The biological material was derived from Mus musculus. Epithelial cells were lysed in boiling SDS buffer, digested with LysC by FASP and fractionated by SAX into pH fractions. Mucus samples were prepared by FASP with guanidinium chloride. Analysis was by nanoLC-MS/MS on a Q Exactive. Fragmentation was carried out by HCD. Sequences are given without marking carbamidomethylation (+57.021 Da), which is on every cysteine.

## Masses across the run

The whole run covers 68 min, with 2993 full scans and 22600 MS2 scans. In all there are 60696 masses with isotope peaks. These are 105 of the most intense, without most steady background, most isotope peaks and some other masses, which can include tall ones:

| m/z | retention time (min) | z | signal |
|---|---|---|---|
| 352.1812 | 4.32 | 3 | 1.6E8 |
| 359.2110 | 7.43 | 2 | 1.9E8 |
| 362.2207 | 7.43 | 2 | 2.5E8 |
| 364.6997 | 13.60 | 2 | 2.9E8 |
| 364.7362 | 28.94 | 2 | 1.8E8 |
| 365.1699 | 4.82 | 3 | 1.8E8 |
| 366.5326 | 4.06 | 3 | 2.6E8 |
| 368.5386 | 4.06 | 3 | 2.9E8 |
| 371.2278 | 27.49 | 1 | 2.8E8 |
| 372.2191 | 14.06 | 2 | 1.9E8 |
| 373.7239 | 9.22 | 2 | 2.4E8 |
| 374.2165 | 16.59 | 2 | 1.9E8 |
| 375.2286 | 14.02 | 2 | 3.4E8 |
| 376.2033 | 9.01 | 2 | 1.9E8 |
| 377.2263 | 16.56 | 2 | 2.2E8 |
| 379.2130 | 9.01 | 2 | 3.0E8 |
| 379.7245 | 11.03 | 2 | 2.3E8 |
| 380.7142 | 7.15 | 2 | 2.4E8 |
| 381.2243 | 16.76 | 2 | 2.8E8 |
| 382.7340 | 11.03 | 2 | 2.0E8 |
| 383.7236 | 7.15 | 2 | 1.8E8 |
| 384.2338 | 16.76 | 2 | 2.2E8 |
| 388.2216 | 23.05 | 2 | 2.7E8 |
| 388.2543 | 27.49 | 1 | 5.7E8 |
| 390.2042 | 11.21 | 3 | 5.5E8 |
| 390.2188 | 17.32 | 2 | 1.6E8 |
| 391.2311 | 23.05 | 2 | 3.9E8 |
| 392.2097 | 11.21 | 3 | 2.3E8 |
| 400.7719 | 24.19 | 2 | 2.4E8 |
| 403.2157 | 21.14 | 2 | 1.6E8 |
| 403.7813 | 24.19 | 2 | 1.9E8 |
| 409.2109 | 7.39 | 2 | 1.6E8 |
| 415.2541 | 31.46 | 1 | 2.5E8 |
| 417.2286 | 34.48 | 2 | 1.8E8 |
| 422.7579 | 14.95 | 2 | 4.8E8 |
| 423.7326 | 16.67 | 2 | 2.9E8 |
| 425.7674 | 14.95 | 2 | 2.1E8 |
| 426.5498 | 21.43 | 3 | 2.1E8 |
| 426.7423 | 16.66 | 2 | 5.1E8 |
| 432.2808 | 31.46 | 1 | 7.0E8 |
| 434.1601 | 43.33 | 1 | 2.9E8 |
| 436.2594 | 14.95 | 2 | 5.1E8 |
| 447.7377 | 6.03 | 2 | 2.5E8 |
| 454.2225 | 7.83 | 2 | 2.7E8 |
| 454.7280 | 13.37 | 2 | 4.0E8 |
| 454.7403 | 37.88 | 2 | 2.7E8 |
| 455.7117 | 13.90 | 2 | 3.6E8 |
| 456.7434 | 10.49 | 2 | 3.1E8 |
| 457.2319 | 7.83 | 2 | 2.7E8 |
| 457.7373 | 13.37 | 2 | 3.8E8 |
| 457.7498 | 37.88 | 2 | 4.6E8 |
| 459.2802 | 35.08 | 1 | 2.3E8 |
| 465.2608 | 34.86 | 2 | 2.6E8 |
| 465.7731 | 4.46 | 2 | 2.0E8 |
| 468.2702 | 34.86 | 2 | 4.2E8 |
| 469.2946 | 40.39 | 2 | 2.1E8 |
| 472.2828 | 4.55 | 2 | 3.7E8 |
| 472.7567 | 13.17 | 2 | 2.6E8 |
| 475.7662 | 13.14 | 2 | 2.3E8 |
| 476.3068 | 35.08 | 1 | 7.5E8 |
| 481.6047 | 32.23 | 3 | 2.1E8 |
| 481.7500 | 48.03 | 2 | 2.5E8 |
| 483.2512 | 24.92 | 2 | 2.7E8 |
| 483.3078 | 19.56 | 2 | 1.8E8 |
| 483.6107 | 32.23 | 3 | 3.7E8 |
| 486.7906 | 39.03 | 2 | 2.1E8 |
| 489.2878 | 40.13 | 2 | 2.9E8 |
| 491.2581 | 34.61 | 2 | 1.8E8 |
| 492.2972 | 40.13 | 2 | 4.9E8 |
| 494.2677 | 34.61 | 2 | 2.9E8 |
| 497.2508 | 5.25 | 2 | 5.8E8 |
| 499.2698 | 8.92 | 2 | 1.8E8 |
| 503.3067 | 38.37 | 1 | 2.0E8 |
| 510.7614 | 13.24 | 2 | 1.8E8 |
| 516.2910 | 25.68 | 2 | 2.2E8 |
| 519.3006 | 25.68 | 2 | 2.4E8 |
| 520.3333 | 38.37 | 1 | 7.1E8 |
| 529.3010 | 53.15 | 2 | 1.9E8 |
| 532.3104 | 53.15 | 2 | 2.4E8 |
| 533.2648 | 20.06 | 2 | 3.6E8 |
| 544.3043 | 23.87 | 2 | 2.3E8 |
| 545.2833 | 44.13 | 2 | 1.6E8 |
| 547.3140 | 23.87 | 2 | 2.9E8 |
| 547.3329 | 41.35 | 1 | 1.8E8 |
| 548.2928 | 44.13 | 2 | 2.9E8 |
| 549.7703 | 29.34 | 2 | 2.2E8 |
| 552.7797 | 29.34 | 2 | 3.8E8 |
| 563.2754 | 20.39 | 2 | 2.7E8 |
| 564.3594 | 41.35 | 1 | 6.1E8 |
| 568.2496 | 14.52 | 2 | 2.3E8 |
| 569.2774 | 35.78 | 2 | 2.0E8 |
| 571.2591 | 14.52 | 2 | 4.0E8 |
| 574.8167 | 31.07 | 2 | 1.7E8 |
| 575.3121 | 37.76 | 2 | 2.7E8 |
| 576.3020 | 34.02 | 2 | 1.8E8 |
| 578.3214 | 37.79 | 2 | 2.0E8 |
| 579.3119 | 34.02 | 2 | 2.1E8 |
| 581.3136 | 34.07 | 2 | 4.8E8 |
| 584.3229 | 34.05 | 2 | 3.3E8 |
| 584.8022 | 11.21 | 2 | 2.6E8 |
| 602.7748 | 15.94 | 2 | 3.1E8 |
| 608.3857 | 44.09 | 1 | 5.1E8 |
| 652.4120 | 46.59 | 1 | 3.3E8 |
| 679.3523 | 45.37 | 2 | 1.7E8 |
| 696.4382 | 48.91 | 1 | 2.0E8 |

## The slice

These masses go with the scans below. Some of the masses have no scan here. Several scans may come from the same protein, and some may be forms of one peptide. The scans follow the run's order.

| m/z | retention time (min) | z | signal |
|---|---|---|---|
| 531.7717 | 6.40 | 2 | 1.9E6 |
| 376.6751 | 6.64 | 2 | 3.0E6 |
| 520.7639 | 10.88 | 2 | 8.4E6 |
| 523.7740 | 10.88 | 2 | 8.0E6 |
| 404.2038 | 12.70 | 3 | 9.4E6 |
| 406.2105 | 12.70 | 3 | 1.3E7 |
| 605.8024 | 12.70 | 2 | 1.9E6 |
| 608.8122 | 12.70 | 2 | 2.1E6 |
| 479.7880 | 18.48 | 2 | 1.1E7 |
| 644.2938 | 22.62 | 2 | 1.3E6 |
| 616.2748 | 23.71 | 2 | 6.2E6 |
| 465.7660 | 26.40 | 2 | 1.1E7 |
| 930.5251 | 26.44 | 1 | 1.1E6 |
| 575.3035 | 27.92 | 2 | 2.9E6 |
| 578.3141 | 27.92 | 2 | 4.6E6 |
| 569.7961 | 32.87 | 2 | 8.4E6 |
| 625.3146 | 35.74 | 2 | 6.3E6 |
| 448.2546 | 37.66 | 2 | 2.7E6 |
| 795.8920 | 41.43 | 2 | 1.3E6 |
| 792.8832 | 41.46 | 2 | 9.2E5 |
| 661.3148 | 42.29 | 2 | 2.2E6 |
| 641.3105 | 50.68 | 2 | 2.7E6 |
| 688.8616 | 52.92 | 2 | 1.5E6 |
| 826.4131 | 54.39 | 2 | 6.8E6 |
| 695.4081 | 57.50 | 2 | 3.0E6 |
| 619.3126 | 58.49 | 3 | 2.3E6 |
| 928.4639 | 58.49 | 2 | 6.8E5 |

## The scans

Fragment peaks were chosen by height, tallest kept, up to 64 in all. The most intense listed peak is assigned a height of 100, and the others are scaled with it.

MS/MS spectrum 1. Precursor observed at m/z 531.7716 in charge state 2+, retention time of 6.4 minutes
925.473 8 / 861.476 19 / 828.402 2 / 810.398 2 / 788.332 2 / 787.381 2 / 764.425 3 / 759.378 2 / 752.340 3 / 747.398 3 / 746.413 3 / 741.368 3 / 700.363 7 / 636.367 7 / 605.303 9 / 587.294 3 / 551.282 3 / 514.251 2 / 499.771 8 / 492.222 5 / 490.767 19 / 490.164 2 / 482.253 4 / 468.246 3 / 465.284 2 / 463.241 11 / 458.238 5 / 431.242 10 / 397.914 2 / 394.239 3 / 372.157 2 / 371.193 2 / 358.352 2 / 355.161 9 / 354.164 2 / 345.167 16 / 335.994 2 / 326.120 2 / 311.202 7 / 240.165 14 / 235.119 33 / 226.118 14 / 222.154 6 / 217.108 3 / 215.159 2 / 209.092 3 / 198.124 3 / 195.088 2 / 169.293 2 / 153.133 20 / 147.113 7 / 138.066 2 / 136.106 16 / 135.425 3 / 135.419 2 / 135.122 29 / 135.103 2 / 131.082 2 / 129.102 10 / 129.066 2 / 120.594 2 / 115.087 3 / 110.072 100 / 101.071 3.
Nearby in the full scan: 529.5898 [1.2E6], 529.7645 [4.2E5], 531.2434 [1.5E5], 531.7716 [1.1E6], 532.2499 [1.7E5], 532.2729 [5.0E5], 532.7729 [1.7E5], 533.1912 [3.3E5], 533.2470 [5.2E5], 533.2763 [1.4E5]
Leading candidate: HPQELM(ox)ASK(+6) - 99%
Source protein: Pyrethroid hydrolase Ces2e (Ces2e, Q8BK48)
Fragment ions:
m/z 101.07: immonium Q
m/z 110.07: immonium H
m/z 135.12: y1-H2O
m/z 136.11: y1-NH3
m/z 153.13: y1
m/z 198.12: int PQ-CO
m/z 217.11: b2-H2O
m/z 222.15: y2-H2O
m/z 226.12: int PQ
m/z 235.12: b2
m/z 240.17: y2
m/z 311.20: y3
m/z 345.17: b3-H2O
m/z 355.16: int PQE
m/z 371.19: int QEL
m/z 394.24: y4-CH4SO
m/z 431.24: y8-CH4SO(2+)
m/z 458.24: y4
m/z 463.24: y8(2+)
m/z 468.25: int PQEL
m/z 492.22: b4
m/z 499.77: precursor-CH4SO(2+)
m/z 587.29: b5-H2O
m/z 605.30: b5
m/z 636.37: y6-CH4SO
m/z 700.36: y6
m/z 752.34: b6
m/z 759.38: b7-CH4SO
m/z 764.43: y7-CH4SO
m/z 861.48: y8-CH4SO
m/z 925.47: y8

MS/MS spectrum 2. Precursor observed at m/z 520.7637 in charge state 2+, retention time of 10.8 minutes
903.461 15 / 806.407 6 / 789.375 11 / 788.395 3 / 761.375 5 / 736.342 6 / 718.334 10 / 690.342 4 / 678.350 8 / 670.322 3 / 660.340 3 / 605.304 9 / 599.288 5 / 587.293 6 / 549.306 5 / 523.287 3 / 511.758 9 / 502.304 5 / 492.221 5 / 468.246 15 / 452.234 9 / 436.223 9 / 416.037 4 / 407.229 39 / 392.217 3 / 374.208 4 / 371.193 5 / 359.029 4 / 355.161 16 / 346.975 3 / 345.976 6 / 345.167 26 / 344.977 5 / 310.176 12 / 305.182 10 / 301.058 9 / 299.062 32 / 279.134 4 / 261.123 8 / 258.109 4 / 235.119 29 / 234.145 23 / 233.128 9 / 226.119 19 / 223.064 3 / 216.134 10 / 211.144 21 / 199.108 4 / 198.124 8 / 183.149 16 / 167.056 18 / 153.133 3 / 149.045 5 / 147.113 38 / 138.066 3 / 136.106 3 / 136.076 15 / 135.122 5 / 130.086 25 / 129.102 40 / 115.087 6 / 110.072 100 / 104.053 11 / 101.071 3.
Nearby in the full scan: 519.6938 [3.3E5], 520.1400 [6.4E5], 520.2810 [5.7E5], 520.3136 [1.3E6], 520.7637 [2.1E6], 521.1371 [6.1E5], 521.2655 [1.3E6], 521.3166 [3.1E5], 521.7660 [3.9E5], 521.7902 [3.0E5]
Relative to scan 1, this peptide measures about 22.02 Da lighter. Recurring here: scan 1's b2, b4 and b5. Moved by the same mass, divided by the ion's charge: that scan's y4 to 436.22, y6 to 678.35, y8 to 903.46, y8(2+) to 452.23.
Leading candidate: HPQELMASK - 99%
Source protein: Pyrethroid hydrolase Ces2e (Ces2e, Q8BK48)
Fragment ions:
m/z 101.07: immonium Q
m/z 104.05: immonium M
m/z 110.07: immonium H
m/z 129.10: y1-H2O
m/z 130.09: y1-NH3
m/z 147.11: y1
m/z 198.12: int PQ-CO
m/z 216.13: y2-H2O
m/z 226.12: int PQ
m/z 234.15: y2
m/z 235.12: b2
m/z 258.11: int QE
m/z 305.18: y3
m/z 345.17: b3-H2O
m/z 355.16: int PQE
m/z 371.19: int QEL
m/z 436.22: y4
m/z 452.23: y8(2+)
m/z 468.25: int PQEL
m/z 492.22: b4
m/z 511.76: precursor-H2O(2+)
m/z 549.31: y5
m/z 587.29: b5-H2O
m/z 599.29: int PQELM
m/z 605.30: b5
m/z 660.34: y6-H2O
m/z 670.32: int PQELMA
m/z 678.35: y6
m/z 718.33: b6-H2O
m/z 736.34: b6
m/z 788.40: y7-H2O
m/z 789.38: b7-H2O
m/z 806.41: y7
m/z 903.46: y8

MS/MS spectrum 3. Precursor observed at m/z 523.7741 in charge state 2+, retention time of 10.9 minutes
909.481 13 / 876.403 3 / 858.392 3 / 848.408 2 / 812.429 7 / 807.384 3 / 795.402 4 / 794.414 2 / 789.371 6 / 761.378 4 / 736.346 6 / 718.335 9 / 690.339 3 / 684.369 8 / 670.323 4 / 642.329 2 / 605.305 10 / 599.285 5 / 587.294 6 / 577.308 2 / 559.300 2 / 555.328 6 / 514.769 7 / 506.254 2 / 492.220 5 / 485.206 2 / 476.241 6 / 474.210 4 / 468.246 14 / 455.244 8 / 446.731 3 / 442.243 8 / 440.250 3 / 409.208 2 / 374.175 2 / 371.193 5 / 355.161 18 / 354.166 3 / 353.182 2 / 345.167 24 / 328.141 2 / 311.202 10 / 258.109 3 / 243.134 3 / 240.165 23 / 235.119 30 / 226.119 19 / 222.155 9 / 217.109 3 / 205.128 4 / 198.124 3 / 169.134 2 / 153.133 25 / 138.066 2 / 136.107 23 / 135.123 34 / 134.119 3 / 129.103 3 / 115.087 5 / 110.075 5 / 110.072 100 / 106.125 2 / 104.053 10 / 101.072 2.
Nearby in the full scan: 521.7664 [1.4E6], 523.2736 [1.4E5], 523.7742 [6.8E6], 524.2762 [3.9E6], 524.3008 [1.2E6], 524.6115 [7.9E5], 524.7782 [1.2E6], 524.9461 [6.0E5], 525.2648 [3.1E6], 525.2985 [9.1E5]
Against scan 2, the neutral mass is about 6.02 Da heavier. Shared peaks include that scan's b2, b4, b5 and b6. Shifted by that mass: scan 2's y1 to 153.13, y2 to 240.17, y3 to 311.20, y4 to 442.24, y5 to 555.33.
Leading candidate: HPQELMASK(+6) - 99%
Source protein: Pyrethroid hydrolase Ces2e (Ces2e, Q8BK48)
Fragment ions:
m/z 101.07: immonium Q
m/z 104.05: immonium M
m/z 110.07: immonium H
m/z 135.12: y1-H2O
m/z 136.11: y1-NH3
m/z 153.13: y1
m/z 198.12: int PQ-CO
m/z 217.11: b2-H2O
m/z 222.16: y2-H2O
m/z 226.12: int PQ
m/z 235.12: b2
m/z 240.17: y2
m/z 243.13: int EL
m/z 258.11: int QE
m/z 311.20: y3
m/z 345.17: b3-H2O
m/z 353.18: int QEL-H2O
m/z 355.16: int PQE
m/z 371.19: int QEL
m/z 374.18: int ELM
m/z 442.24: y4
m/z 446.73: y8-NH3(2+)
m/z 455.24: y8(2+)
m/z 468.25: int PQEL
m/z 474.21: b4-H2O
m/z 492.22: b4
m/z 514.77: precursor-H2O(2+)
m/z 555.33: y5
m/z 577.31: a5
m/z 587.29: b5-H2O
m/z 599.29: int PQELM
m/z 605.31: b5
m/z 670.32: int PQELMA
m/z 684.37: y6
m/z 718.34: b6-H2O
m/z 736.35: b6
m/z 789.37: b7-H2O
m/z 794.41: y7-H2O
m/z 795.40: y7-NH3
m/z 807.38: b7
m/z 812.43: y7
m/z 876.40: b8-H2O
m/z 909.48: y8

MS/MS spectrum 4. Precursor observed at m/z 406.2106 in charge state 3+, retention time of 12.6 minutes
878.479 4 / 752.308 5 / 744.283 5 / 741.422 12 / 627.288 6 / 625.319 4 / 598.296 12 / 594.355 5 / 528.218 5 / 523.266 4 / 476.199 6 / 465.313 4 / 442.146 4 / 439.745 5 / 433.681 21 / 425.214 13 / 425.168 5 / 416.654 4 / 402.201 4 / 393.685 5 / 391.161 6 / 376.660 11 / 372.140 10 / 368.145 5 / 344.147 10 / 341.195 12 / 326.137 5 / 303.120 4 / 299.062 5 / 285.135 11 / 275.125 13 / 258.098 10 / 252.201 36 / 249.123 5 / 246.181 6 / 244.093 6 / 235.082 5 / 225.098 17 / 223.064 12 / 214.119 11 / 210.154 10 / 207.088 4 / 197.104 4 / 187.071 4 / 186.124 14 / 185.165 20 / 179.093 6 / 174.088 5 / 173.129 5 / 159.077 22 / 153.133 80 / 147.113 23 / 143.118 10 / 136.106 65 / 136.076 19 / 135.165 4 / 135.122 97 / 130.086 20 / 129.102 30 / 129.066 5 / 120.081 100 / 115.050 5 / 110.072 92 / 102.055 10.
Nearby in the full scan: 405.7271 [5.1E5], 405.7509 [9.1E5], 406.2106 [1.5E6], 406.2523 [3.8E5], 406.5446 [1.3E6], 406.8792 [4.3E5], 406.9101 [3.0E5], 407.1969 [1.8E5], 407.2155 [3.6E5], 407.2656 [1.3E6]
Leading candidate: NSHHFENVVK(+6) - 99%
Source protein: Gamma-glutamyl hydrolase (Ggh, Q9Z0L8)
Fragment ions:
m/z 102.06: immonium E
m/z 110.07: immonium H
m/z 120.08: immonium F
m/z 135.12: y1-H2O
m/z 136.11: y1-NH3
m/z 153.13: y1
m/z 174.09: a2
m/z 186.12: int NV-CO
m/z 197.10: int SH-CO
m/z 207.09: int SH-H2O
m/z 214.12: int NV
m/z 225.10: int SH
m/z 244.09: int EN
m/z 252.20: y2
m/z 275.13: int HH
m/z 285.14: int HF
m/z 368.15: b6-NH3(2+)
m/z 376.66: b6(2+)
m/z 391.16: int FEN
m/z 425.17: b7-NH3(2+)
m/z 433.68: b7(2+)
m/z 439.75: y7(2+)
m/z 465.31: y4
m/z 476.20: b4
m/z 528.22: int HFEN
m/z 594.36: y5
m/z 741.42: y6
m/z 752.31: b6
m/z 878.48: y7

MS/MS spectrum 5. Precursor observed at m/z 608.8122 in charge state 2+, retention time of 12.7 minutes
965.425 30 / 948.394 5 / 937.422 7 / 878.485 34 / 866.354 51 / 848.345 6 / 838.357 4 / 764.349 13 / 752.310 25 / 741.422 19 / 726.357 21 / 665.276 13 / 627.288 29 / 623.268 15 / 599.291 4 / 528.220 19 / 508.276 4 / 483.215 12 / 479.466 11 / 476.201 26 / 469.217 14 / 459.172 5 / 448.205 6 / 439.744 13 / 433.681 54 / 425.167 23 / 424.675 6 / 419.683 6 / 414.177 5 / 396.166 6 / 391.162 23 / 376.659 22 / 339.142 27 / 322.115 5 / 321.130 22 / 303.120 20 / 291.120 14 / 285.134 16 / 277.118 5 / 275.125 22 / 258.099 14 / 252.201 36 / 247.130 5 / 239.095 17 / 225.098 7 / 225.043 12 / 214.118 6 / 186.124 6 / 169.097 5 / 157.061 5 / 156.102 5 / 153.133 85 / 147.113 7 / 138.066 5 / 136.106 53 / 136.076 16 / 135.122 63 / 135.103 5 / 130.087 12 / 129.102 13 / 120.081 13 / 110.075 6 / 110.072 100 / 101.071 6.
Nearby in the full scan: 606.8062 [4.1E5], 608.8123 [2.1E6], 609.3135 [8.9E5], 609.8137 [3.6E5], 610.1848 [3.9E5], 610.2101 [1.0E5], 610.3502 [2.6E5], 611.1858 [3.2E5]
The same neutral mass as scan 4, at another charge and at about the same time. The peaks in common include that scan's b6, b6(2+), b7(2+), y1, y2, y6, y7 and y7(2+).
Leading candidate: NSHHFENVVK(+6) - 99%
Source protein: Gamma-glutamyl hydrolase (Ggh, Q9Z0L8)
Fragment ions:
m/z 110.07: immonium H
m/z 120.08: immonium F
m/z 135.12: y1-H2O
m/z 136.11: y1-NH3
m/z 153.13: y1
m/z 186.12: int NV-CO
m/z 214.12: int NV
m/z 225.10: int SH
m/z 247.13: int HH-CO
m/z 252.20: y2
m/z 275.13: int HH
m/z 277.12: int FE
m/z 285.13: int HF
m/z 321.13: b3-H2O
m/z 322.12: b3-NH3
m/z 339.14: b3
m/z 376.66: b6(2+)
m/z 391.16: int FEN
m/z 396.17: int HFE-H2O
m/z 414.18: int HFE
m/z 424.68: b7-H2O(2+)
m/z 425.17: b7-NH3(2+)
m/z 433.68: b7(2+)
m/z 439.74: y7(2+)
m/z 448.21: a4
m/z 459.17: b4-NH3
m/z 476.20: b4
m/z 483.22: b8(2+)
m/z 508.28: y8(2+)
m/z 528.22: int HFEN
m/z 623.27: b5
m/z 741.42: y6
m/z 752.31: b6
m/z 838.36: a7
m/z 848.35: b7-H2O
m/z 866.35: b7
m/z 878.49: y7
m/z 937.42: a8
m/z 948.39: b8-NH3
m/z 965.43: b8

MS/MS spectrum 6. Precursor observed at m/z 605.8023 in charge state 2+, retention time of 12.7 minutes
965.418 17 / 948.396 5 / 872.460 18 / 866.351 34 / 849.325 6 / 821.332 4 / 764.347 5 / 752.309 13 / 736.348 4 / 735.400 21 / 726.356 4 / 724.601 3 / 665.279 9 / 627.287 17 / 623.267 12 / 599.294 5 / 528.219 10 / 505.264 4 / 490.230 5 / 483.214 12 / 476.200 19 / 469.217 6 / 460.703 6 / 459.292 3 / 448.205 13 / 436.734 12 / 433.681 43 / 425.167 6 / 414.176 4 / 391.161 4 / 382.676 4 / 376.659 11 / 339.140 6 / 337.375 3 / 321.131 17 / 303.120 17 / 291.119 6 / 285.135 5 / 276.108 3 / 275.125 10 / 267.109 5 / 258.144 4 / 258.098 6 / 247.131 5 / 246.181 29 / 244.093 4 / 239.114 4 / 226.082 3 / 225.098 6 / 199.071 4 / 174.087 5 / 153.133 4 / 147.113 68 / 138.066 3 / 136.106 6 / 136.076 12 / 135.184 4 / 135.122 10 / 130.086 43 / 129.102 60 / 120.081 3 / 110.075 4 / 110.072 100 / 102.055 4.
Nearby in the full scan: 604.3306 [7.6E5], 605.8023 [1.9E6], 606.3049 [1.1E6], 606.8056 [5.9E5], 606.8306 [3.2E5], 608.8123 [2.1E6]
Relative to scan 5, this peptide measures about 6.02 Da lighter. Shared peaks include that scan's b4, b5, b6, b6(2+), b7, b7(2+), b8 and b8(2+). Shifted by that mass, divided by the ion's charge: scan 5's y1 to 147.11, y2 to 246.18, y6 to 735.40, y7 to 872.46, y7(2+) to 436.73.
Leading candidate: NSHHFENVVK - 99%
Source protein: Gamma-glutamyl hydrolase (Ggh, Q9Z0L8)
Fragment ions:
m/z 102.06: immonium E
m/z 110.07: immonium H
m/z 120.08: immonium F
m/z 129.10: y1-H2O
m/z 130.09: y1-NH3
m/z 147.11: y1
m/z 174.09: a2
m/z 225.10: int SH
m/z 226.08: int EN-H2O
m/z 244.09: int EN
m/z 246.18: y2
m/z 247.13: int HH-CO
m/z 275.13: int HH
m/z 285.14: int HF
m/z 321.13: b3-H2O
m/z 339.14: b3
m/z 376.66: b6(2+)
m/z 391.16: int FEN
m/z 414.18: int HFE
m/z 425.17: b7-NH3(2+)
m/z 433.68: b7(2+)
m/z 436.73: y7(2+)
m/z 448.21: a4
m/z 459.29: y4
m/z 476.20: b4
m/z 483.21: b8(2+)
m/z 490.23: int FENV
m/z 505.26: y8(2+)
m/z 528.22: int HFEN
m/z 623.27: b5
m/z 735.40: y6
m/z 752.31: b6
m/z 849.33: b7-NH3
m/z 866.35: b7
m/z 872.46: y7
m/z 948.40: b8-NH3
m/z 965.42: b8

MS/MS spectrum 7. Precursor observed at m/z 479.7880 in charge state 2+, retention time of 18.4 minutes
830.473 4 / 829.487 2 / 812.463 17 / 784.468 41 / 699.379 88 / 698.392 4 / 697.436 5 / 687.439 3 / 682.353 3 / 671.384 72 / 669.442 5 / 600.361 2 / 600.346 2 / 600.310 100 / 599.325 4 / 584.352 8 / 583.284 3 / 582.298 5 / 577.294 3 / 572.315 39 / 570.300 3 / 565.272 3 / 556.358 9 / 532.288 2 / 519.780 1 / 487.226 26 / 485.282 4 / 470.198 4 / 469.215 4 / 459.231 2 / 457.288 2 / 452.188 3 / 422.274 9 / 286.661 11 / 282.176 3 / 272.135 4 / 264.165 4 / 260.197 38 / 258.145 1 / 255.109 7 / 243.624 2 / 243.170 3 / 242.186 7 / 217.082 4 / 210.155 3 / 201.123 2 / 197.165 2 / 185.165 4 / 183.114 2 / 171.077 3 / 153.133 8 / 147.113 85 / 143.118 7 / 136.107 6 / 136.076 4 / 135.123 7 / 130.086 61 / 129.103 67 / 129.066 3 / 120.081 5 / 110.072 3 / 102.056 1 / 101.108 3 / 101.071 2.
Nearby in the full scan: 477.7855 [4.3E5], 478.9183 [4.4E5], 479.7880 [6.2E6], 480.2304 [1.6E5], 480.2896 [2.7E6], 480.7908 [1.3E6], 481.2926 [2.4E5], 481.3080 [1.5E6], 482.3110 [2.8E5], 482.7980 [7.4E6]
Leading candidate: DRAGSIVLK - 99%
Source protein: Actin-related protein 2/3 complex subunit 5 (Arpc5, Q9CPW4)
Fragment ions:
m/z 101.07: int AG-CO
m/z 101.11: immonium K
m/z 129.07: int AG
m/z 129.10: y1-H2O
m/z 130.09: y1-NH3
m/z 147.11: y1
m/z 183.11: int SI-H2O
m/z 201.12: int SI
m/z 242.19: y2-H2O
m/z 243.17: y2-NH3
m/z 255.11: b2-NH3
m/z 258.15: int GSI
m/z 260.20: y2
m/z 272.14: b2
m/z 422.27: y8(2+)
m/z 459.23: a5
m/z 469.22: b5-H2O
m/z 470.20: b5-NH3
m/z 487.23: b5
m/z 572.32: a6
m/z 582.30: b6-H2O
m/z 583.28: b6-NH3
m/z 600.31: b6
m/z 671.38: a7
m/z 682.35: b7-NH3
m/z 687.44: y7
m/z 699.38: b7
m/z 784.47: a8
m/z 812.46: b8

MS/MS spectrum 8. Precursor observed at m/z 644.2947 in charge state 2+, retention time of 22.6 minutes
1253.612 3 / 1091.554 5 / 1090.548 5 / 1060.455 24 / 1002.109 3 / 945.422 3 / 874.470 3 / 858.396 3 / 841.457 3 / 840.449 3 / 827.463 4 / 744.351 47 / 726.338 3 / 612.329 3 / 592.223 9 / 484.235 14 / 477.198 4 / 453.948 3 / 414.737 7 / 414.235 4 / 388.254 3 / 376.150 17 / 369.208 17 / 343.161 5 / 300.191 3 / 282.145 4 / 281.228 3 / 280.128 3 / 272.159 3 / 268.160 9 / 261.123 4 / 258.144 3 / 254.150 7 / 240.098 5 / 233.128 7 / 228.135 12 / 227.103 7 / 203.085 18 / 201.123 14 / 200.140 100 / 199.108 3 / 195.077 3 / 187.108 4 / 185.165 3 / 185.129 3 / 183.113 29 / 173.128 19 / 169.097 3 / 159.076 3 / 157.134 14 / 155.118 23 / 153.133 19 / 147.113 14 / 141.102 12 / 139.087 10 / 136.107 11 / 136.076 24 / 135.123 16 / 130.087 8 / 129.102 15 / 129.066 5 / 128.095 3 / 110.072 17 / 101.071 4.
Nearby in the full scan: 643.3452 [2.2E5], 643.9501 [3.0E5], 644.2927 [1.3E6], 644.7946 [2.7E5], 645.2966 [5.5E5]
Leading candidate: NIDSNPYDTDK(+6) - 99%
Source protein: Vesicle-fusing ATPase (Nsf, P46460)
Fragment ions:
m/z 135.12: y1-H2O
m/z 136.08: immonium Y
m/z 136.11: y1-NH3
m/z 153.13: y1
m/z 200.14: a2
m/z 228.14: b2
m/z 233.13: int PY-CO
m/z 261.12: int PY
m/z 268.16: y2
m/z 343.16: b3
m/z 369.21: y3
m/z 376.15: int PYD
m/z 477.20: int PYDT
m/z 484.24: y4
m/z 592.22: int PYDTD
m/z 726.34: y6-H2O
m/z 744.35: y6
m/z 858.40: y7
m/z 945.42: y8
m/z 1060.46: y9

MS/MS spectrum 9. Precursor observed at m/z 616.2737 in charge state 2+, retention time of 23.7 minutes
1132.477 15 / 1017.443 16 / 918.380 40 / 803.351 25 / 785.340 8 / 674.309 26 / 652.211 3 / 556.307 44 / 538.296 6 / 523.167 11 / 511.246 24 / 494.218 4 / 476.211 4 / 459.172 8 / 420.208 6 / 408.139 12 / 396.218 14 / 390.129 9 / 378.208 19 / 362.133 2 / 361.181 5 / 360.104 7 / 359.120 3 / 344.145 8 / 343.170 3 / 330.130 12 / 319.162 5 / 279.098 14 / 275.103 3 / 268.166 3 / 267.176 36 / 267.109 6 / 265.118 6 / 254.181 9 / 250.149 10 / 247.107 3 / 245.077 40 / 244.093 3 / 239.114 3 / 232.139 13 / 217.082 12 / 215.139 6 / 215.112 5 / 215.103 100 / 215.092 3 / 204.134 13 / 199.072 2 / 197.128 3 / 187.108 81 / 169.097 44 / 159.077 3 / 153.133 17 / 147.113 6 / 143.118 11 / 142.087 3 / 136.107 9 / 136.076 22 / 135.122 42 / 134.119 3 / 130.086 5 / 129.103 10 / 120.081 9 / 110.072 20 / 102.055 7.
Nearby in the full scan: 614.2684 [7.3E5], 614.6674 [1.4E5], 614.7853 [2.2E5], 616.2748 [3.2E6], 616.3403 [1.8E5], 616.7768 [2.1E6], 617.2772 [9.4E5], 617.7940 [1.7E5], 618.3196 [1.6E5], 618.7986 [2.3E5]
Leading candidate: VDVDEYDENK(+6) - 99%
Source protein: Actin-related protein 2/3 complex subunit 5 (Arpc5, Q9CPW4)
Fragment ions:
m/z 102.06: immonium E
m/z 135.12: y1-H2O
m/z 136.08: immonium Y
m/z 136.11: y1-NH3
m/z 153.13: y1
m/z 187.11: a2
m/z 215.10: b2
m/z 217.08: int DE-CO
m/z 244.09: int EN
m/z 245.08: int DE
m/z 250.15: y2-NH3
m/z 267.18: y2
m/z 279.10: int YD
m/z 330.13: int DVD
m/z 344.15: int VDE
m/z 359.12: int DEN
m/z 378.21: y3-H2O
m/z 390.13: int DEY-H2O
m/z 396.22: y3
m/z 408.14: int DEY
m/z 459.17: int DVDE
m/z 494.22: y4-NH3
m/z 511.25: y4
m/z 523.17: int DEYD
m/z 674.31: y5
m/z 785.34: y6-H2O
m/z 803.35: y6
m/z 918.38: y7
m/z 1017.44: y8
m/z 1132.48: y9

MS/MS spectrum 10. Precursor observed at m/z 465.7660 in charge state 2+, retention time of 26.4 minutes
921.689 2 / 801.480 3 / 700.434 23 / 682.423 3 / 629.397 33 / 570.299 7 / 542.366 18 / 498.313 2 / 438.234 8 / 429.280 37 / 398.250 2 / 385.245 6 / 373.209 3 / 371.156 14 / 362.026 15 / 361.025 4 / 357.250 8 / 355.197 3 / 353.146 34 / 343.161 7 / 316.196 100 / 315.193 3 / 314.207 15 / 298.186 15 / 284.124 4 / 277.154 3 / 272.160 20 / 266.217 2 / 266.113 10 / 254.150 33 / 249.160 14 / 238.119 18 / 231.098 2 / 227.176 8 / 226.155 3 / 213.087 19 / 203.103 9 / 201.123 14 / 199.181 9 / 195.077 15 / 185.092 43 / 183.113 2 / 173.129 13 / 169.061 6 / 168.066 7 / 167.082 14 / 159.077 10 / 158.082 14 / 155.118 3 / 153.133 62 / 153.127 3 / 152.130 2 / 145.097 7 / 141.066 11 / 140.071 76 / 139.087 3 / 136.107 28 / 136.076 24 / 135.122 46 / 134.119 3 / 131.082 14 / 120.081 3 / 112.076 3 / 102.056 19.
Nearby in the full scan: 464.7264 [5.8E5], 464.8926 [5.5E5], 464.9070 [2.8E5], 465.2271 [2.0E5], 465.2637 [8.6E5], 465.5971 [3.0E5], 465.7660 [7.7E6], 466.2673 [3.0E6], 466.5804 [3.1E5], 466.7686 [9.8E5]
Leading candidate: ETASLIYK(+6) - 99%
Source protein: Gamma-glutamyl hydrolase (Ggh, Q9Z0L8)
Fragment ions:
m/z 102.06: a1
m/z 131.08: int AS-CO
m/z 135.12: y1-H2O
m/z 136.08: immonium Y
m/z 136.11: y1-NH3
m/z 141.07: int AS-H2O
m/z 153.13: y1
m/z 159.08: int AS
m/z 173.13: int SL-CO
m/z 183.11: int SL-H2O
m/z 199.18: int LI-CO
m/z 201.12: int SL
m/z 203.10: a2
m/z 213.09: b2-H2O
m/z 227.18: int LI
m/z 231.10: b2
m/z 249.16: int IY-CO
m/z 254.15: int ASL-H2O
m/z 272.16: int ASL
m/z 277.15: int IY
m/z 284.12: b3-H2O
m/z 298.19: y2-H2O
m/z 314.21: int SLI
m/z 316.20: y2
m/z 371.16: b4-H2O
m/z 373.21: int TASL
m/z 385.25: int ASLI
m/z 429.28: y3
m/z 542.37: y4
m/z 629.40: y5
m/z 682.42: y6-H2O
m/z 700.43: y6
m/z 801.48: y7

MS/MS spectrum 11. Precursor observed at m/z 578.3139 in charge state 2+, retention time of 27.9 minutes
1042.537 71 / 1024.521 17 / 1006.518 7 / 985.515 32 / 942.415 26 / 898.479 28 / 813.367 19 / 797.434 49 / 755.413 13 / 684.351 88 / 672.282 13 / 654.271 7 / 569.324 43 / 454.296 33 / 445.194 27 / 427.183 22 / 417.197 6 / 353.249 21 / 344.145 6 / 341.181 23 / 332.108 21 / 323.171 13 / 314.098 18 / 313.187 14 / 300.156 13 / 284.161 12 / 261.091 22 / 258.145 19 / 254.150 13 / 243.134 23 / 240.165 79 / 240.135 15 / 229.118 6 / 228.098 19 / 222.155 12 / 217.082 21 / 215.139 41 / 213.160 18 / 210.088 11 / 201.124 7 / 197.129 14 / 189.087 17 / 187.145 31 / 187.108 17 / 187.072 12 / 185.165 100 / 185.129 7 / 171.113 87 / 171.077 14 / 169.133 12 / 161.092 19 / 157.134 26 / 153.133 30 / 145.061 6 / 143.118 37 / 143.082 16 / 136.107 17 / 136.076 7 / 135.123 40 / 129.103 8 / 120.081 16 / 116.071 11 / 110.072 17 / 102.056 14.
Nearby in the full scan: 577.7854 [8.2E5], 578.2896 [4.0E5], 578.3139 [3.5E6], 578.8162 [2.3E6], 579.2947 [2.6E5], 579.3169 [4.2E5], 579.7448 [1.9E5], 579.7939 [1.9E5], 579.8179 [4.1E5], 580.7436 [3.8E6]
Leading candidate: IGSTIDDTISK(+6) - 99%
Source protein: Clathrin interactor 1 (Clint1, Q99KN9)
Fragment ions:
m/z 135.12: y1-H2O
m/z 136.11: y1-NH3
m/z 143.12: a2
m/z 145.06: int GS
m/z 153.13: y1
m/z 161.09: int ST-CO
m/z 171.08: int ST-H2O
m/z 171.11: b2
m/z 187.15: int TI-CO
m/z 189.09: int ST
m/z 197.13: int TI-H2O
m/z 201.12: int IS
m/z 215.14: int TI
m/z 217.08: int DT
m/z 222.16: y2-H2O
m/z 229.12: int ID
m/z 240.14: b3-H2O
m/z 240.17: y2
m/z 258.15: b3
m/z 314.10: int DDT-H2O
m/z 332.11: int DDT
m/z 341.18: b4-H2O
m/z 344.15: int IDD
m/z 353.25: y3
m/z 417.20: int STID
m/z 445.19: int TIDD
m/z 454.30: y4
m/z 569.32: y5
m/z 684.35: y6
m/z 797.43: y7
m/z 898.48: y8
m/z 985.52: y9
m/z 1024.52: y10-H2O
m/z 1042.54: y10

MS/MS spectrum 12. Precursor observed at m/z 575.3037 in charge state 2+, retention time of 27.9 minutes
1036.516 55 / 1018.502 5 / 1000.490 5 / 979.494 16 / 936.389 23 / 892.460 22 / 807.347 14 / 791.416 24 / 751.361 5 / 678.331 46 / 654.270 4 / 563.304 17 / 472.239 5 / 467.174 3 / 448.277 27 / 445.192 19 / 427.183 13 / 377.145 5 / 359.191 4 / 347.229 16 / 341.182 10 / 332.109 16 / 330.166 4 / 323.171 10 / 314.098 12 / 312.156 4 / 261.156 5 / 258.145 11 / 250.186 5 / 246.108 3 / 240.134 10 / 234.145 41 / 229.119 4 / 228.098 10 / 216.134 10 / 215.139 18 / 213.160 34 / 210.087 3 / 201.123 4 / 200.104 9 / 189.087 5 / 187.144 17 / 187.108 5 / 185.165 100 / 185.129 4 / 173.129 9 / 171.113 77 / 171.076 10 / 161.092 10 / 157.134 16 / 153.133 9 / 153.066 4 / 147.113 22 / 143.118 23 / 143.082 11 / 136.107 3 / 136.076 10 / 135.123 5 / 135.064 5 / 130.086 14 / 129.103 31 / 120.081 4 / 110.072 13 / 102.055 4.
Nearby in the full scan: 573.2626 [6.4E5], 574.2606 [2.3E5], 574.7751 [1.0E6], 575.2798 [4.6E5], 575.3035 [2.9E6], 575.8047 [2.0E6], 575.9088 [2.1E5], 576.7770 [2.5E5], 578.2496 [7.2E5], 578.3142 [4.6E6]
Compared with scan 11, this peptide measures about 6.02 Da lighter. Recurring here: that scan's b2 and b3. Moved by the same mass: scan 11's y1 to 147.11, y2 to 234.15, y3 to 347.23, y4 to 448.28, y5 to 563.30.
Leading candidate: IGSTIDDTISK - 99%
Source protein: Clathrin interactor 1 (Clint1, Q99KN9)
Fragment ions:
m/z 129.10: y1-H2O
m/z 130.09: y1-NH3
m/z 143.12: a2
m/z 147.11: y1
m/z 161.09: int ST-CO
m/z 171.08: int ST-H2O
m/z 171.11: b2
m/z 173.13: int IS-CO
m/z 187.14: int TI-CO
m/z 189.09: int ST
m/z 201.12: int IS
m/z 215.14: int TI
m/z 216.13: y2-H2O
m/z 228.10: int GST-H2O
m/z 229.12: int ID
m/z 234.15: y2
m/z 240.13: b3-H2O
m/z 246.11: int GST
m/z 258.15: b3
m/z 312.16: int TID-H2O
m/z 314.10: int DDT-H2O
m/z 330.17: int TID
m/z 332.11: int DDT
m/z 341.18: b4-H2O
m/z 347.23: y3
m/z 359.19: b4
m/z 445.19: int TIDD
m/z 448.28: y4
m/z 563.30: y5
m/z 678.33: y6
m/z 791.42: y7
m/z 892.46: y8
m/z 979.49: y9
m/z 1018.50: y10-H2O
m/z 1036.52: y10

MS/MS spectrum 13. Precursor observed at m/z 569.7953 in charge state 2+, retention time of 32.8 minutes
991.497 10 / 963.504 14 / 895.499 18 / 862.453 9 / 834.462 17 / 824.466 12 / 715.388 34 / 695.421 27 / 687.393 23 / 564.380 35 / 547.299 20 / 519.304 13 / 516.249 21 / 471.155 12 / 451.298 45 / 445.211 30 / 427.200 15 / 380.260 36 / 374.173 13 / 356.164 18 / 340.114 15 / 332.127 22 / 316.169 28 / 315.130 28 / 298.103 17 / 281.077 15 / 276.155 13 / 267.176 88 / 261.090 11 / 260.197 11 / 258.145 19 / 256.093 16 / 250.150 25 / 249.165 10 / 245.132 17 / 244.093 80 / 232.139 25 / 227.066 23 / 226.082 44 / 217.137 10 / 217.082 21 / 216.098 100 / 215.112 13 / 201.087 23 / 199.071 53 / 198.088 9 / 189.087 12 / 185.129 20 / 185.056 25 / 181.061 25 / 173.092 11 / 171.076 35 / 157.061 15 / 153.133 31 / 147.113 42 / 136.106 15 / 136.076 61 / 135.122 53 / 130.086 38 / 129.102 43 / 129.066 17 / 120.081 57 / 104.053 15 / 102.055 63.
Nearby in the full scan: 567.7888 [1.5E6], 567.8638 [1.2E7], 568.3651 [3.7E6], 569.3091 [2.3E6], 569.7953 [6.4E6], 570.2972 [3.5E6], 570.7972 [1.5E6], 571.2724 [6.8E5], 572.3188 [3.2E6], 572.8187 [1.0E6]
Leading candidate: NEAEMLAINK(+6) - 99%
Source protein: Pyrethroid hydrolase Ces2e (Ces2e, Q8BK48)
Fragment ions:
m/z 102.06: immonium E
m/z 104.05: immonium M
m/z 135.12: y1-H2O
m/z 136.11: y1-NH3
m/z 153.13: y1
m/z 216.10: a2
m/z 226.08: b2-H2O
m/z 227.07: b2-NH3
m/z 244.09: b2
m/z 249.17: y2-H2O
m/z 250.15: y2-NH3
m/z 267.18: y2
m/z 298.10: b3-NH3
m/z 315.13: b3
m/z 316.17: int MLA
m/z 332.13: int AEM
m/z 356.16: int EML-H2O
m/z 374.17: int EML
m/z 380.26: y3
m/z 445.21: int AEML
m/z 451.30: y4
m/z 564.38: y5
m/z 695.42: y6
m/z 824.47: y7
m/z 895.50: y8

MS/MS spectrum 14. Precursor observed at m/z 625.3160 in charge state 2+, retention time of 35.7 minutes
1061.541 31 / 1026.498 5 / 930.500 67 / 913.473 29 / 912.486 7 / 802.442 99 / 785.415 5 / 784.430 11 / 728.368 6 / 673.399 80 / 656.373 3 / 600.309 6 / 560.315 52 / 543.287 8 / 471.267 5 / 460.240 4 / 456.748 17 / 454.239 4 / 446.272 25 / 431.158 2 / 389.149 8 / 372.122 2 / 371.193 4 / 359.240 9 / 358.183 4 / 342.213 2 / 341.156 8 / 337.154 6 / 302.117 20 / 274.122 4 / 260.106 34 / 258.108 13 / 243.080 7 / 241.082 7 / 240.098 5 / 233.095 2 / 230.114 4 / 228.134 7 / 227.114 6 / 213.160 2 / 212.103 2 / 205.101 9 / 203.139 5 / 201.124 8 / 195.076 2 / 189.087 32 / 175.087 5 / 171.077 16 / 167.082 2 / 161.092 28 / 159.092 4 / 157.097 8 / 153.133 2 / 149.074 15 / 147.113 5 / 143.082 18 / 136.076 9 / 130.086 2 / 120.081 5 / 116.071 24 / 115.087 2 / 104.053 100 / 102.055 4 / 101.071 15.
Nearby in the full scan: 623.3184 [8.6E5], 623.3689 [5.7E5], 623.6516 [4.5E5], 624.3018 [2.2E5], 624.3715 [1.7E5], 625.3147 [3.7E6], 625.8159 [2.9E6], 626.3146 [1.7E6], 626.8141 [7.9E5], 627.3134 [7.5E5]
Leading candidate: STMQELNSRLA - 99%
Source protein: Keratin, type I cytoskeletal 9 (KRT9, P35527, Homo sapiens) (or a close relative), a common contaminant
Fragment ions:
m/z 101.07: immonium Q
m/z 102.06: immonium E
m/z 104.05: immonium M
m/z 161.09: a2
m/z 171.08: b2-H2O
m/z 189.09: b2
m/z 203.14: y2
m/z 205.10: int TM-CO
m/z 228.13: int LN
m/z 230.11: int QE-CO
m/z 233.10: int TM
m/z 240.10: int QE-H2O
m/z 258.11: int QE
m/z 260.11: int MQ
m/z 302.12: b3-H2O
m/z 342.21: y3-NH3
m/z 358.18: int NSR
m/z 359.24: y3
m/z 371.19: int QEL
m/z 389.15: int MQE
m/z 431.16: b4-NH3
m/z 446.27: y4
m/z 456.75: y8-H2O(2+)
m/z 471.27: int LNSR
m/z 543.29: y5-NH3
m/z 560.32: y5
m/z 656.37: y6-NH3
m/z 673.40: y6
m/z 784.43: y7-H2O
m/z 785.42: y7-NH3
m/z 802.44: y7
m/z 912.49: y8-H2O
m/z 913.47: y8-NH3
m/z 930.50: y8
m/z 1061.54: y9

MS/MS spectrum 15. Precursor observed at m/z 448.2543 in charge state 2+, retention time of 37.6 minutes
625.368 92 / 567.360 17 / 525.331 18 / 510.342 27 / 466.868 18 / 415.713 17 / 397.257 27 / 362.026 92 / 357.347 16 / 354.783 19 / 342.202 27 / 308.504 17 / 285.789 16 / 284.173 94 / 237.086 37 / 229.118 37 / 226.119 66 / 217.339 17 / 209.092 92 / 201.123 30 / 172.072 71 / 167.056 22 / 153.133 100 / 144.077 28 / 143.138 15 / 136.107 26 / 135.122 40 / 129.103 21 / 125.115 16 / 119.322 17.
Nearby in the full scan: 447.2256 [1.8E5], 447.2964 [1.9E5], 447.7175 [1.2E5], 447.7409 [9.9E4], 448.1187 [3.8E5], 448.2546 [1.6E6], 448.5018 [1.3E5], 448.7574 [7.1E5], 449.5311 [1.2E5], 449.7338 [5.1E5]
Leading candidate: NGVDLLMK(+6) - 99%
Source protein: Actin-related protein 2/3 complex subunit 5 (Arpc5, Q9CPW4)
Fragment ions:
m/z 135.12: y1-H2O
m/z 136.11: y1-NH3
m/z 144.08: a2
m/z 153.13: y1
m/z 172.07: b2
m/z 201.12: int DL-CO
m/z 229.12: int DL
m/z 284.17: y2
m/z 342.20: int DLL
m/z 397.26: y3
m/z 510.34: y4
m/z 625.37: y5

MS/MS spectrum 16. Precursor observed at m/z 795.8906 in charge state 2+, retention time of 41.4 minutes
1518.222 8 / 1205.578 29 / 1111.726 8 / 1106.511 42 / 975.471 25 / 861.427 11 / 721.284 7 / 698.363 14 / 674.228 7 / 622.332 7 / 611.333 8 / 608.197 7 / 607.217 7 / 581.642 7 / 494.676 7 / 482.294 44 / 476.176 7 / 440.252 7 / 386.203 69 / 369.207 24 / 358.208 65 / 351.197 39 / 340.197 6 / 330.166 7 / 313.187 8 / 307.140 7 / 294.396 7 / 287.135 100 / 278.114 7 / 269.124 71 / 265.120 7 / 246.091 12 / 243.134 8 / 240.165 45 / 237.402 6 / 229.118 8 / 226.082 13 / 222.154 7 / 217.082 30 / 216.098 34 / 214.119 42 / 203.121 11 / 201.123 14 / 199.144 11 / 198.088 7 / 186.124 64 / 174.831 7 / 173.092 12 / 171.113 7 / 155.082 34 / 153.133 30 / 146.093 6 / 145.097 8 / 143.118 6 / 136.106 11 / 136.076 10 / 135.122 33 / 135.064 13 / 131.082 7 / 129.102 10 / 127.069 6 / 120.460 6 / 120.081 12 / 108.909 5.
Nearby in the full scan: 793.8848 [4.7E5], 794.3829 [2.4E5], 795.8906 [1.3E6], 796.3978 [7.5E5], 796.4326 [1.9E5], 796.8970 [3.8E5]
Leading candidate: ATNVVMNYSEIESK(+6) - 99%
Source protein: a variant or close relative of Clathrin interactor 1 (Clint1, Q99KN9)
Fragment ions:
m/z 135.12: y1-H2O
m/z 136.08: immonium Y
m/z 136.11: y1-NH3
m/z 145.10: a2
m/z 153.13: y1
m/z 155.08: b2-H2O
m/z 173.09: b2
m/z 186.12: int NV-CO
m/z 198.09: int TN-H2O
m/z 199.14: int VV
m/z 214.12: int NV
m/z 216.10: int TN
m/z 217.08: int SE
m/z 222.15: y2-H2O
m/z 240.17: y2
m/z 243.13: int EI
m/z 246.09: int MN
m/z 269.12: b3-H2O
m/z 278.11: int NY
m/z 287.14: b3
m/z 313.19: int NVV
m/z 330.17: int SEI
m/z 351.20: y3-H2O
m/z 358.21: a4
m/z 369.21: y3
m/z 386.20: b4
m/z 482.29: y4
m/z 611.33: y5
m/z 698.36: y6
m/z 861.43: y7
m/z 975.47: y8
m/z 1106.51: y9
m/z 1205.58: y10

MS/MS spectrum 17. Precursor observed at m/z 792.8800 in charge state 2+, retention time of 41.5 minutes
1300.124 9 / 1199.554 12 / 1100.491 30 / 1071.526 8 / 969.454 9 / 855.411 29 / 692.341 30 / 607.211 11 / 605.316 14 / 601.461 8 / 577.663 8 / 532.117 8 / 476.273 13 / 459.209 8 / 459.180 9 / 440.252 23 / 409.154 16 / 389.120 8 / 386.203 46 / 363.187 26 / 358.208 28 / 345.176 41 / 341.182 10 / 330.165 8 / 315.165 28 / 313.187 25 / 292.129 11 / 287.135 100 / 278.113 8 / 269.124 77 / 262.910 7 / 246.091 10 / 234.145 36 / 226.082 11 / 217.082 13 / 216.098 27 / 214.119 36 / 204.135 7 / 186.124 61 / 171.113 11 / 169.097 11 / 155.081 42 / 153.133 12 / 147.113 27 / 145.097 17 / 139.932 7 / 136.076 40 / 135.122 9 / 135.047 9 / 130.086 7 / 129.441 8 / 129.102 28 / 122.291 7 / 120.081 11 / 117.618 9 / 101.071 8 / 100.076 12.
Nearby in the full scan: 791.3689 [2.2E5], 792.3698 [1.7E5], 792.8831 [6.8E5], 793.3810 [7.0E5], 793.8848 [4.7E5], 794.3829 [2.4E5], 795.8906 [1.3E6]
Compared with scan 16, the neutral mass is about 6.02 Da lighter. The peaks in common include scan 16's b3 and b4. Shifted by that mass: that scan's y1 to 147.11, y2 to 234.15, y3 to 363.19, y4 to 476.27, y5 to 605.32.
Leading candidate: ATNVVMNYSEIESK - 99%
Source protein: a variant or close relative of Clathrin interactor 1 (Clint1, Q99KN9)
Fragment ions:
m/z 129.10: y1-H2O
m/z 130.09: y1-NH3
m/z 136.08: immonium Y
m/z 145.10: a2
m/z 147.11: y1
m/z 155.08: b2-H2O
m/z 186.12: int NV-CO
m/z 214.12: int NV
m/z 216.10: int TN
m/z 217.08: int SE
m/z 234.15: y2
m/z 246.09: int MN
m/z 269.12: b3-H2O
m/z 278.11: int NY
m/z 287.14: b3
m/z 313.19: int NVV
m/z 315.17: int TNV
m/z 330.17: int SEI
m/z 345.18: y3-H2O
m/z 358.21: a4
m/z 363.19: y3
m/z 386.20: b4
m/z 409.15: int MNY
m/z 459.21: int SEIE
m/z 476.27: y4
m/z 605.32: y5
m/z 692.34: y6
m/z 855.41: y7
m/z 969.45: y8
m/z 1100.49: y9
m/z 1199.55: y10

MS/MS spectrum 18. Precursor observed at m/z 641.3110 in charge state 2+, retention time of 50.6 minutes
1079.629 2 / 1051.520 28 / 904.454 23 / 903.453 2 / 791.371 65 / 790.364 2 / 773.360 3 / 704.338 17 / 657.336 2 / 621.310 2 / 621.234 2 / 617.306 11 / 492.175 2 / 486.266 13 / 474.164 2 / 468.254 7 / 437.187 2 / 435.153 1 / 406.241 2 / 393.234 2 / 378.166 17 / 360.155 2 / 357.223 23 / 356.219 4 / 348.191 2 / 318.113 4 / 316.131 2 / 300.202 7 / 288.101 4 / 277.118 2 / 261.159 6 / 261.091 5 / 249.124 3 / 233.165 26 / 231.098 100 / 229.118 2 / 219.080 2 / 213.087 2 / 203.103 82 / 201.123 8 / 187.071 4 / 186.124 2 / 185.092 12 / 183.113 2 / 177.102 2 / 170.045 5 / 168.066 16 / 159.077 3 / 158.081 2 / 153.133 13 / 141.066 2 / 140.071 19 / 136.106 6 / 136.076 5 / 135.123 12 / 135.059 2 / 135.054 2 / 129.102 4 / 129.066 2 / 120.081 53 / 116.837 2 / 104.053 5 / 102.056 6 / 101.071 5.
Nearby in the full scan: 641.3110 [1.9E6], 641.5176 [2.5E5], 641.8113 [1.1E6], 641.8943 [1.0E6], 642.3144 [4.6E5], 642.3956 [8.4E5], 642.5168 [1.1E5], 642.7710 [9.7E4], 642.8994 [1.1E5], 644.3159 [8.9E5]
Leading candidate: TEFISSMEGFK(+6) - 99%
Source protein: Gamma-glutamyl hydrolase (Ggh, Q9Z0L8)
Fragment ions:
m/z 102.06: immonium E
m/z 104.05: immonium M
m/z 120.08: immonium F
m/z 135.12: y1-H2O
m/z 136.11: y1-NH3
m/z 153.13: y1
m/z 159.08: int EG-CO
m/z 183.11: int IS-H2O
m/z 187.07: int EG
m/z 201.12: int IS
m/z 203.10: a2
m/z 213.09: b2-H2O
m/z 219.08: int SM
m/z 231.10: b2
m/z 233.17: int FI-CO
m/z 249.12: int EF-CO
m/z 261.09: int ME
m/z 261.16: int FI
m/z 277.12: int EF
m/z 300.20: y2
m/z 318.11: int MEG
m/z 348.19: int FIS
m/z 357.22: y3
m/z 360.16: b3-H2O
m/z 378.17: b3
m/z 435.15: int SSME
m/z 468.25: y4-H2O
m/z 486.27: y4
m/z 617.31: y5
m/z 704.34: y6
m/z 773.36: y7-H2O
m/z 791.37: y7
m/z 904.45: y8
m/z 1051.52: y9

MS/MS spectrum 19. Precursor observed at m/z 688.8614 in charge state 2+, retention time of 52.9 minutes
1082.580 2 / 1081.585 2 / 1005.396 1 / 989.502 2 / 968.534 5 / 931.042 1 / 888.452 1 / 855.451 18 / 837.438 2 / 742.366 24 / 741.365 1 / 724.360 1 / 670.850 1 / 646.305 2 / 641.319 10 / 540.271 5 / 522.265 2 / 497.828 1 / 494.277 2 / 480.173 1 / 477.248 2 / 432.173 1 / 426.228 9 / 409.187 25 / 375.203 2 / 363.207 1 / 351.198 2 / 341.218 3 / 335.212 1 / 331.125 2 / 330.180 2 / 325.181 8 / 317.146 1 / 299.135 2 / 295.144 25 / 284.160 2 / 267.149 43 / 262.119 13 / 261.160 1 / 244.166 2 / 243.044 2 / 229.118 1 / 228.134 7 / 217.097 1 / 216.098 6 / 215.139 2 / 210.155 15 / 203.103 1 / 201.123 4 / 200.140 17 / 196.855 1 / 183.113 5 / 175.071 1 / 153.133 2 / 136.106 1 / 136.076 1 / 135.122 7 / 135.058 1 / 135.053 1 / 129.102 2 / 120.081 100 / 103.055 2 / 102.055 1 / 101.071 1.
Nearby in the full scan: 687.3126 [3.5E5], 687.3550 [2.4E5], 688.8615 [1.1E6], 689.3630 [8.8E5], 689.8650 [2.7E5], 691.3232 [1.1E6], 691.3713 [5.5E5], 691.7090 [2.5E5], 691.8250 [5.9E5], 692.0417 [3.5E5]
Leading candidate: FFNILTTNTDGK(+6) - 99%
Source protein: Gamma-glutamyl hydrolase (Ggh, Q9Z0L8)
Fragment ions:
m/z 120.08: immonium F
m/z 135.12: y1-H2O
m/z 136.11: y1-NH3
m/z 153.13: y1
m/z 200.14: int NI-CO
m/z 203.10: int TT
m/z 210.16: y2
m/z 215.14: int LT
m/z 216.10: int TN
m/z 228.13: int NI
m/z 262.12: int FN
m/z 267.15: a2
m/z 295.14: b2
m/z 299.14: int TTN-H2O
m/z 317.15: int TTN
m/z 325.18: y3
m/z 331.13: int NTD
m/z 341.22: int NIL
m/z 375.20: int FNI
m/z 409.19: b3
m/z 426.23: y4
m/z 432.17: int TNTD
m/z 540.27: y5
m/z 641.32: y6
m/z 724.36: y7-H2O
m/z 742.37: y7
m/z 855.45: y8
m/z 968.53: y9
m/z 1082.58: y10

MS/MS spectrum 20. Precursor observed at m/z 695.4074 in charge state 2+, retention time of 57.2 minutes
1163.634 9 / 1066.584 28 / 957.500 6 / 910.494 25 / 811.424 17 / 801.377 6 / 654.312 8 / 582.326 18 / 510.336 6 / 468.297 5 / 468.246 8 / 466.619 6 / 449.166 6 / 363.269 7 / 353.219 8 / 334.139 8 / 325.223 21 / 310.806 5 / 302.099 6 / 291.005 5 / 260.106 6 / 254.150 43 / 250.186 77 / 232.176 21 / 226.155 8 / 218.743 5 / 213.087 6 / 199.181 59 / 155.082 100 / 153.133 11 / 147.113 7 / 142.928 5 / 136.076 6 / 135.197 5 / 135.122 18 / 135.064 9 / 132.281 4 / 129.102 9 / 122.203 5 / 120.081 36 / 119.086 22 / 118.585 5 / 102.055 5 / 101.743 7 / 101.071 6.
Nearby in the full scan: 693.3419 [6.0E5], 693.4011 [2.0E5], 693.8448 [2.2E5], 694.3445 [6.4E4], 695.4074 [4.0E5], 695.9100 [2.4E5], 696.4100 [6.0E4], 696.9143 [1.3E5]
Leading candidate: IIPGVVDGEFLPK(+6) - 99%
Source protein: Pyrethroid hydrolase Ces2e (Ces2e, Q8BK48)
Fragment ions:
m/z 102.06: immonium E
m/z 120.08: immonium F
m/z 135.12: y1-H2O
m/z 153.13: y1
m/z 155.08: int PG
m/z 199.18: a2
m/z 232.18: y2-H2O
m/z 250.19: y2
m/z 254.15: int PGV
m/z 302.10: int DGE
m/z 334.14: int GEF
m/z 353.22: int PGVV
m/z 363.27: y3
m/z 449.17: int DGEF
m/z 468.25: int PGVVD
m/z 510.34: y4
m/z 582.33: y11(2+)
m/z 811.42: y7
m/z 910.49: y8
m/z 1066.58: y10
m/z 1163.63: y11

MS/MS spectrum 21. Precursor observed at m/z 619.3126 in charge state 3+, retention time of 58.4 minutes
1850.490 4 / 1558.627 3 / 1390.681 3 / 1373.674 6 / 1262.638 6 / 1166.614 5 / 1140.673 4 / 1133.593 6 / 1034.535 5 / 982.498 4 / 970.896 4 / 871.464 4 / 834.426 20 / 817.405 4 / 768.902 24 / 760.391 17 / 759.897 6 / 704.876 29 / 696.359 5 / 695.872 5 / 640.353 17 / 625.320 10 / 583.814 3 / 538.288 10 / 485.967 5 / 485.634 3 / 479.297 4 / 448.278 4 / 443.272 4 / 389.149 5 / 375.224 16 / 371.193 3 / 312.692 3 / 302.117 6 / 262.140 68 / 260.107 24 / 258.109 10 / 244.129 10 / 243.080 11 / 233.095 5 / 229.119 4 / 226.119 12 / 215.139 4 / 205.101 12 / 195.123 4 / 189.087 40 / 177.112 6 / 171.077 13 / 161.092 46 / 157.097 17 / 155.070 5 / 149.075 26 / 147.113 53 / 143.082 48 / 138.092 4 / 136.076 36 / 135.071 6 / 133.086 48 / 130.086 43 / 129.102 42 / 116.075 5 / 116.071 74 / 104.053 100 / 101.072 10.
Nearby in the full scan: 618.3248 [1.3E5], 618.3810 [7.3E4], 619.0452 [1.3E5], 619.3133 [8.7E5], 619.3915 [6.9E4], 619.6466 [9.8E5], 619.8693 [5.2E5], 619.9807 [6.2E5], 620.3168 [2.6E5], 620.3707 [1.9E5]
Leading candidate: STMQELNSRLASYLDK - 99%
Source protein: Keratin, type I cytoskeletal 9 (KRT9, P35527, Homo sapiens) (or a close relative), a common contaminant
Fragment ions:
m/z 101.07: immonium Q
m/z 104.05: immonium M
m/z 129.10: y1-H2O
m/z 130.09: y1-NH3
m/z 136.08: immonium Y
m/z 147.11: y1
m/z 161.09: a2
m/z 171.08: b2-H2O
m/z 189.09: b2
m/z 205.10: int TM-CO
m/z 229.12: int LD
m/z 233.10: int TM
m/z 244.13: y2-H2O
m/z 258.11: int QE
m/z 260.11: int MQ
m/z 262.14: y2
m/z 302.12: b3-H2O
m/z 371.19: int QEL
m/z 375.22: y3
m/z 389.15: int MQE
m/z 538.29: y4
m/z 583.81: y10(2+)
m/z 625.32: y5
m/z 640.35: y11(2+)
m/z 695.87: y12-H2O(2+)
m/z 696.36: y6
m/z 704.88: y12(2+)
m/z 759.90: y13-H2O(2+)
m/z 760.39: y13-NH3(2+)
m/z 768.90: y13(2+)
m/z 834.43: y14(2+)
m/z 1166.61: y10

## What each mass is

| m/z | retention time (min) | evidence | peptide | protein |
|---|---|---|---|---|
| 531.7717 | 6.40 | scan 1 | HPQELM(ox)ASK(+6) | Ces2e |
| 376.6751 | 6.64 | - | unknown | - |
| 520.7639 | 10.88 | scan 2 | HPQELMASK | Ces2e |
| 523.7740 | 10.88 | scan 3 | HPQELMASK(+6) | Ces2e |
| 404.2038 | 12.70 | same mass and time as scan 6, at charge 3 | NSHHFENVVK | Ggh |
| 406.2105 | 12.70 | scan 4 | NSHHFENVVK(+6) | Ggh |
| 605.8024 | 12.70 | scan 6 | NSHHFENVVK | Ggh |
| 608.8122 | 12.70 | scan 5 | NSHHFENVVK(+6) | Ggh |
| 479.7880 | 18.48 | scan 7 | DRAGSIVLK | Arpc5 |
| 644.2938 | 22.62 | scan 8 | NIDSNPYDTDK(+6) | Nsf |
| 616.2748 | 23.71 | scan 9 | VDVDEYDENK(+6) | Arpc5 |
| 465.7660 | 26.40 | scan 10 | ETASLIYK(+6) | Ggh |
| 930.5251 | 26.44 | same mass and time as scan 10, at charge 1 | ETASLIYK(+6) | Ggh |
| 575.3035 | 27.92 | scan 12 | IGSTIDDTISK | Clint1 |
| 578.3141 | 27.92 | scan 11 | IGSTIDDTISK(+6) | Clint1 |
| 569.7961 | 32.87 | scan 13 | NEAEMLAINK(+6) | Ces2e |
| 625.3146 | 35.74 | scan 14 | STMQELNSRLA | KRT9 of Homo sapiens (or a close relative), a contaminant |
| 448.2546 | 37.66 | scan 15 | NGVDLLMK(+6) | Arpc5 |
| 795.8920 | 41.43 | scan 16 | ATNVVMNYSEIESK(+6) | a variant or close relative of Clint1 |
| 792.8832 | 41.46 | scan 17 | ATNVVMNYSEIESK | a variant or close relative of Clint1 |
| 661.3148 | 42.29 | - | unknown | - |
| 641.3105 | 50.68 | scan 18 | TEFISSMEGFK(+6) | Ggh |
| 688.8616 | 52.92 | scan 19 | FFNILTTNTDGK(+6) | Ggh |
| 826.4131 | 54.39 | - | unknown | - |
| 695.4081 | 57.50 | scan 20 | IIPGVVDGEFLPK(+6) | Ces2e |
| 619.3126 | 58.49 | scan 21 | STMQELNSRLASYLDK | KRT9 of Homo sapiens (or a close relative), a contaminant |
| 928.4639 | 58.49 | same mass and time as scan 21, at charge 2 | STMQELNSRLASYLDK | KRT9 of Homo sapiens (or a close relative), a contaminant |

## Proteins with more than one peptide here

- Scans 1, 2, 3, 13 and 20: 3 peptides of Pyrethroid hydrolase Ces2e (Ces2e, Q8BK48). These scans cover residues 296-305 and 309-330 of its 559 residues.
- Scans 4, 5, 6, 10, 18 and 19: 4 peptides of Gamma-glutamyl hydrolase (Ggh, Q9Z0L8). These scans cover residues 212-234 and 281-298 of its 317 residues.
- Scans 7, 9 and 15: 3 peptides of Actin-related protein 2/3 complex subunit 5 (Arpc5, Q9CPW4). These scans cover residues 14-23, 73-81 and 101-108 of its 151 residues.
- Scans 11, 12, 16 and 17: 2 peptides of Clathrin interactor 1 (Clint1, Q99KN9) or of its close relatives.
- Scans 14 and 21: 2 peptides of Keratin, type I cytoskeletal 9 (KRT9, P35527, Homo sapiens), a common contaminant. These scans cover residues 155-170 of its 623 residues.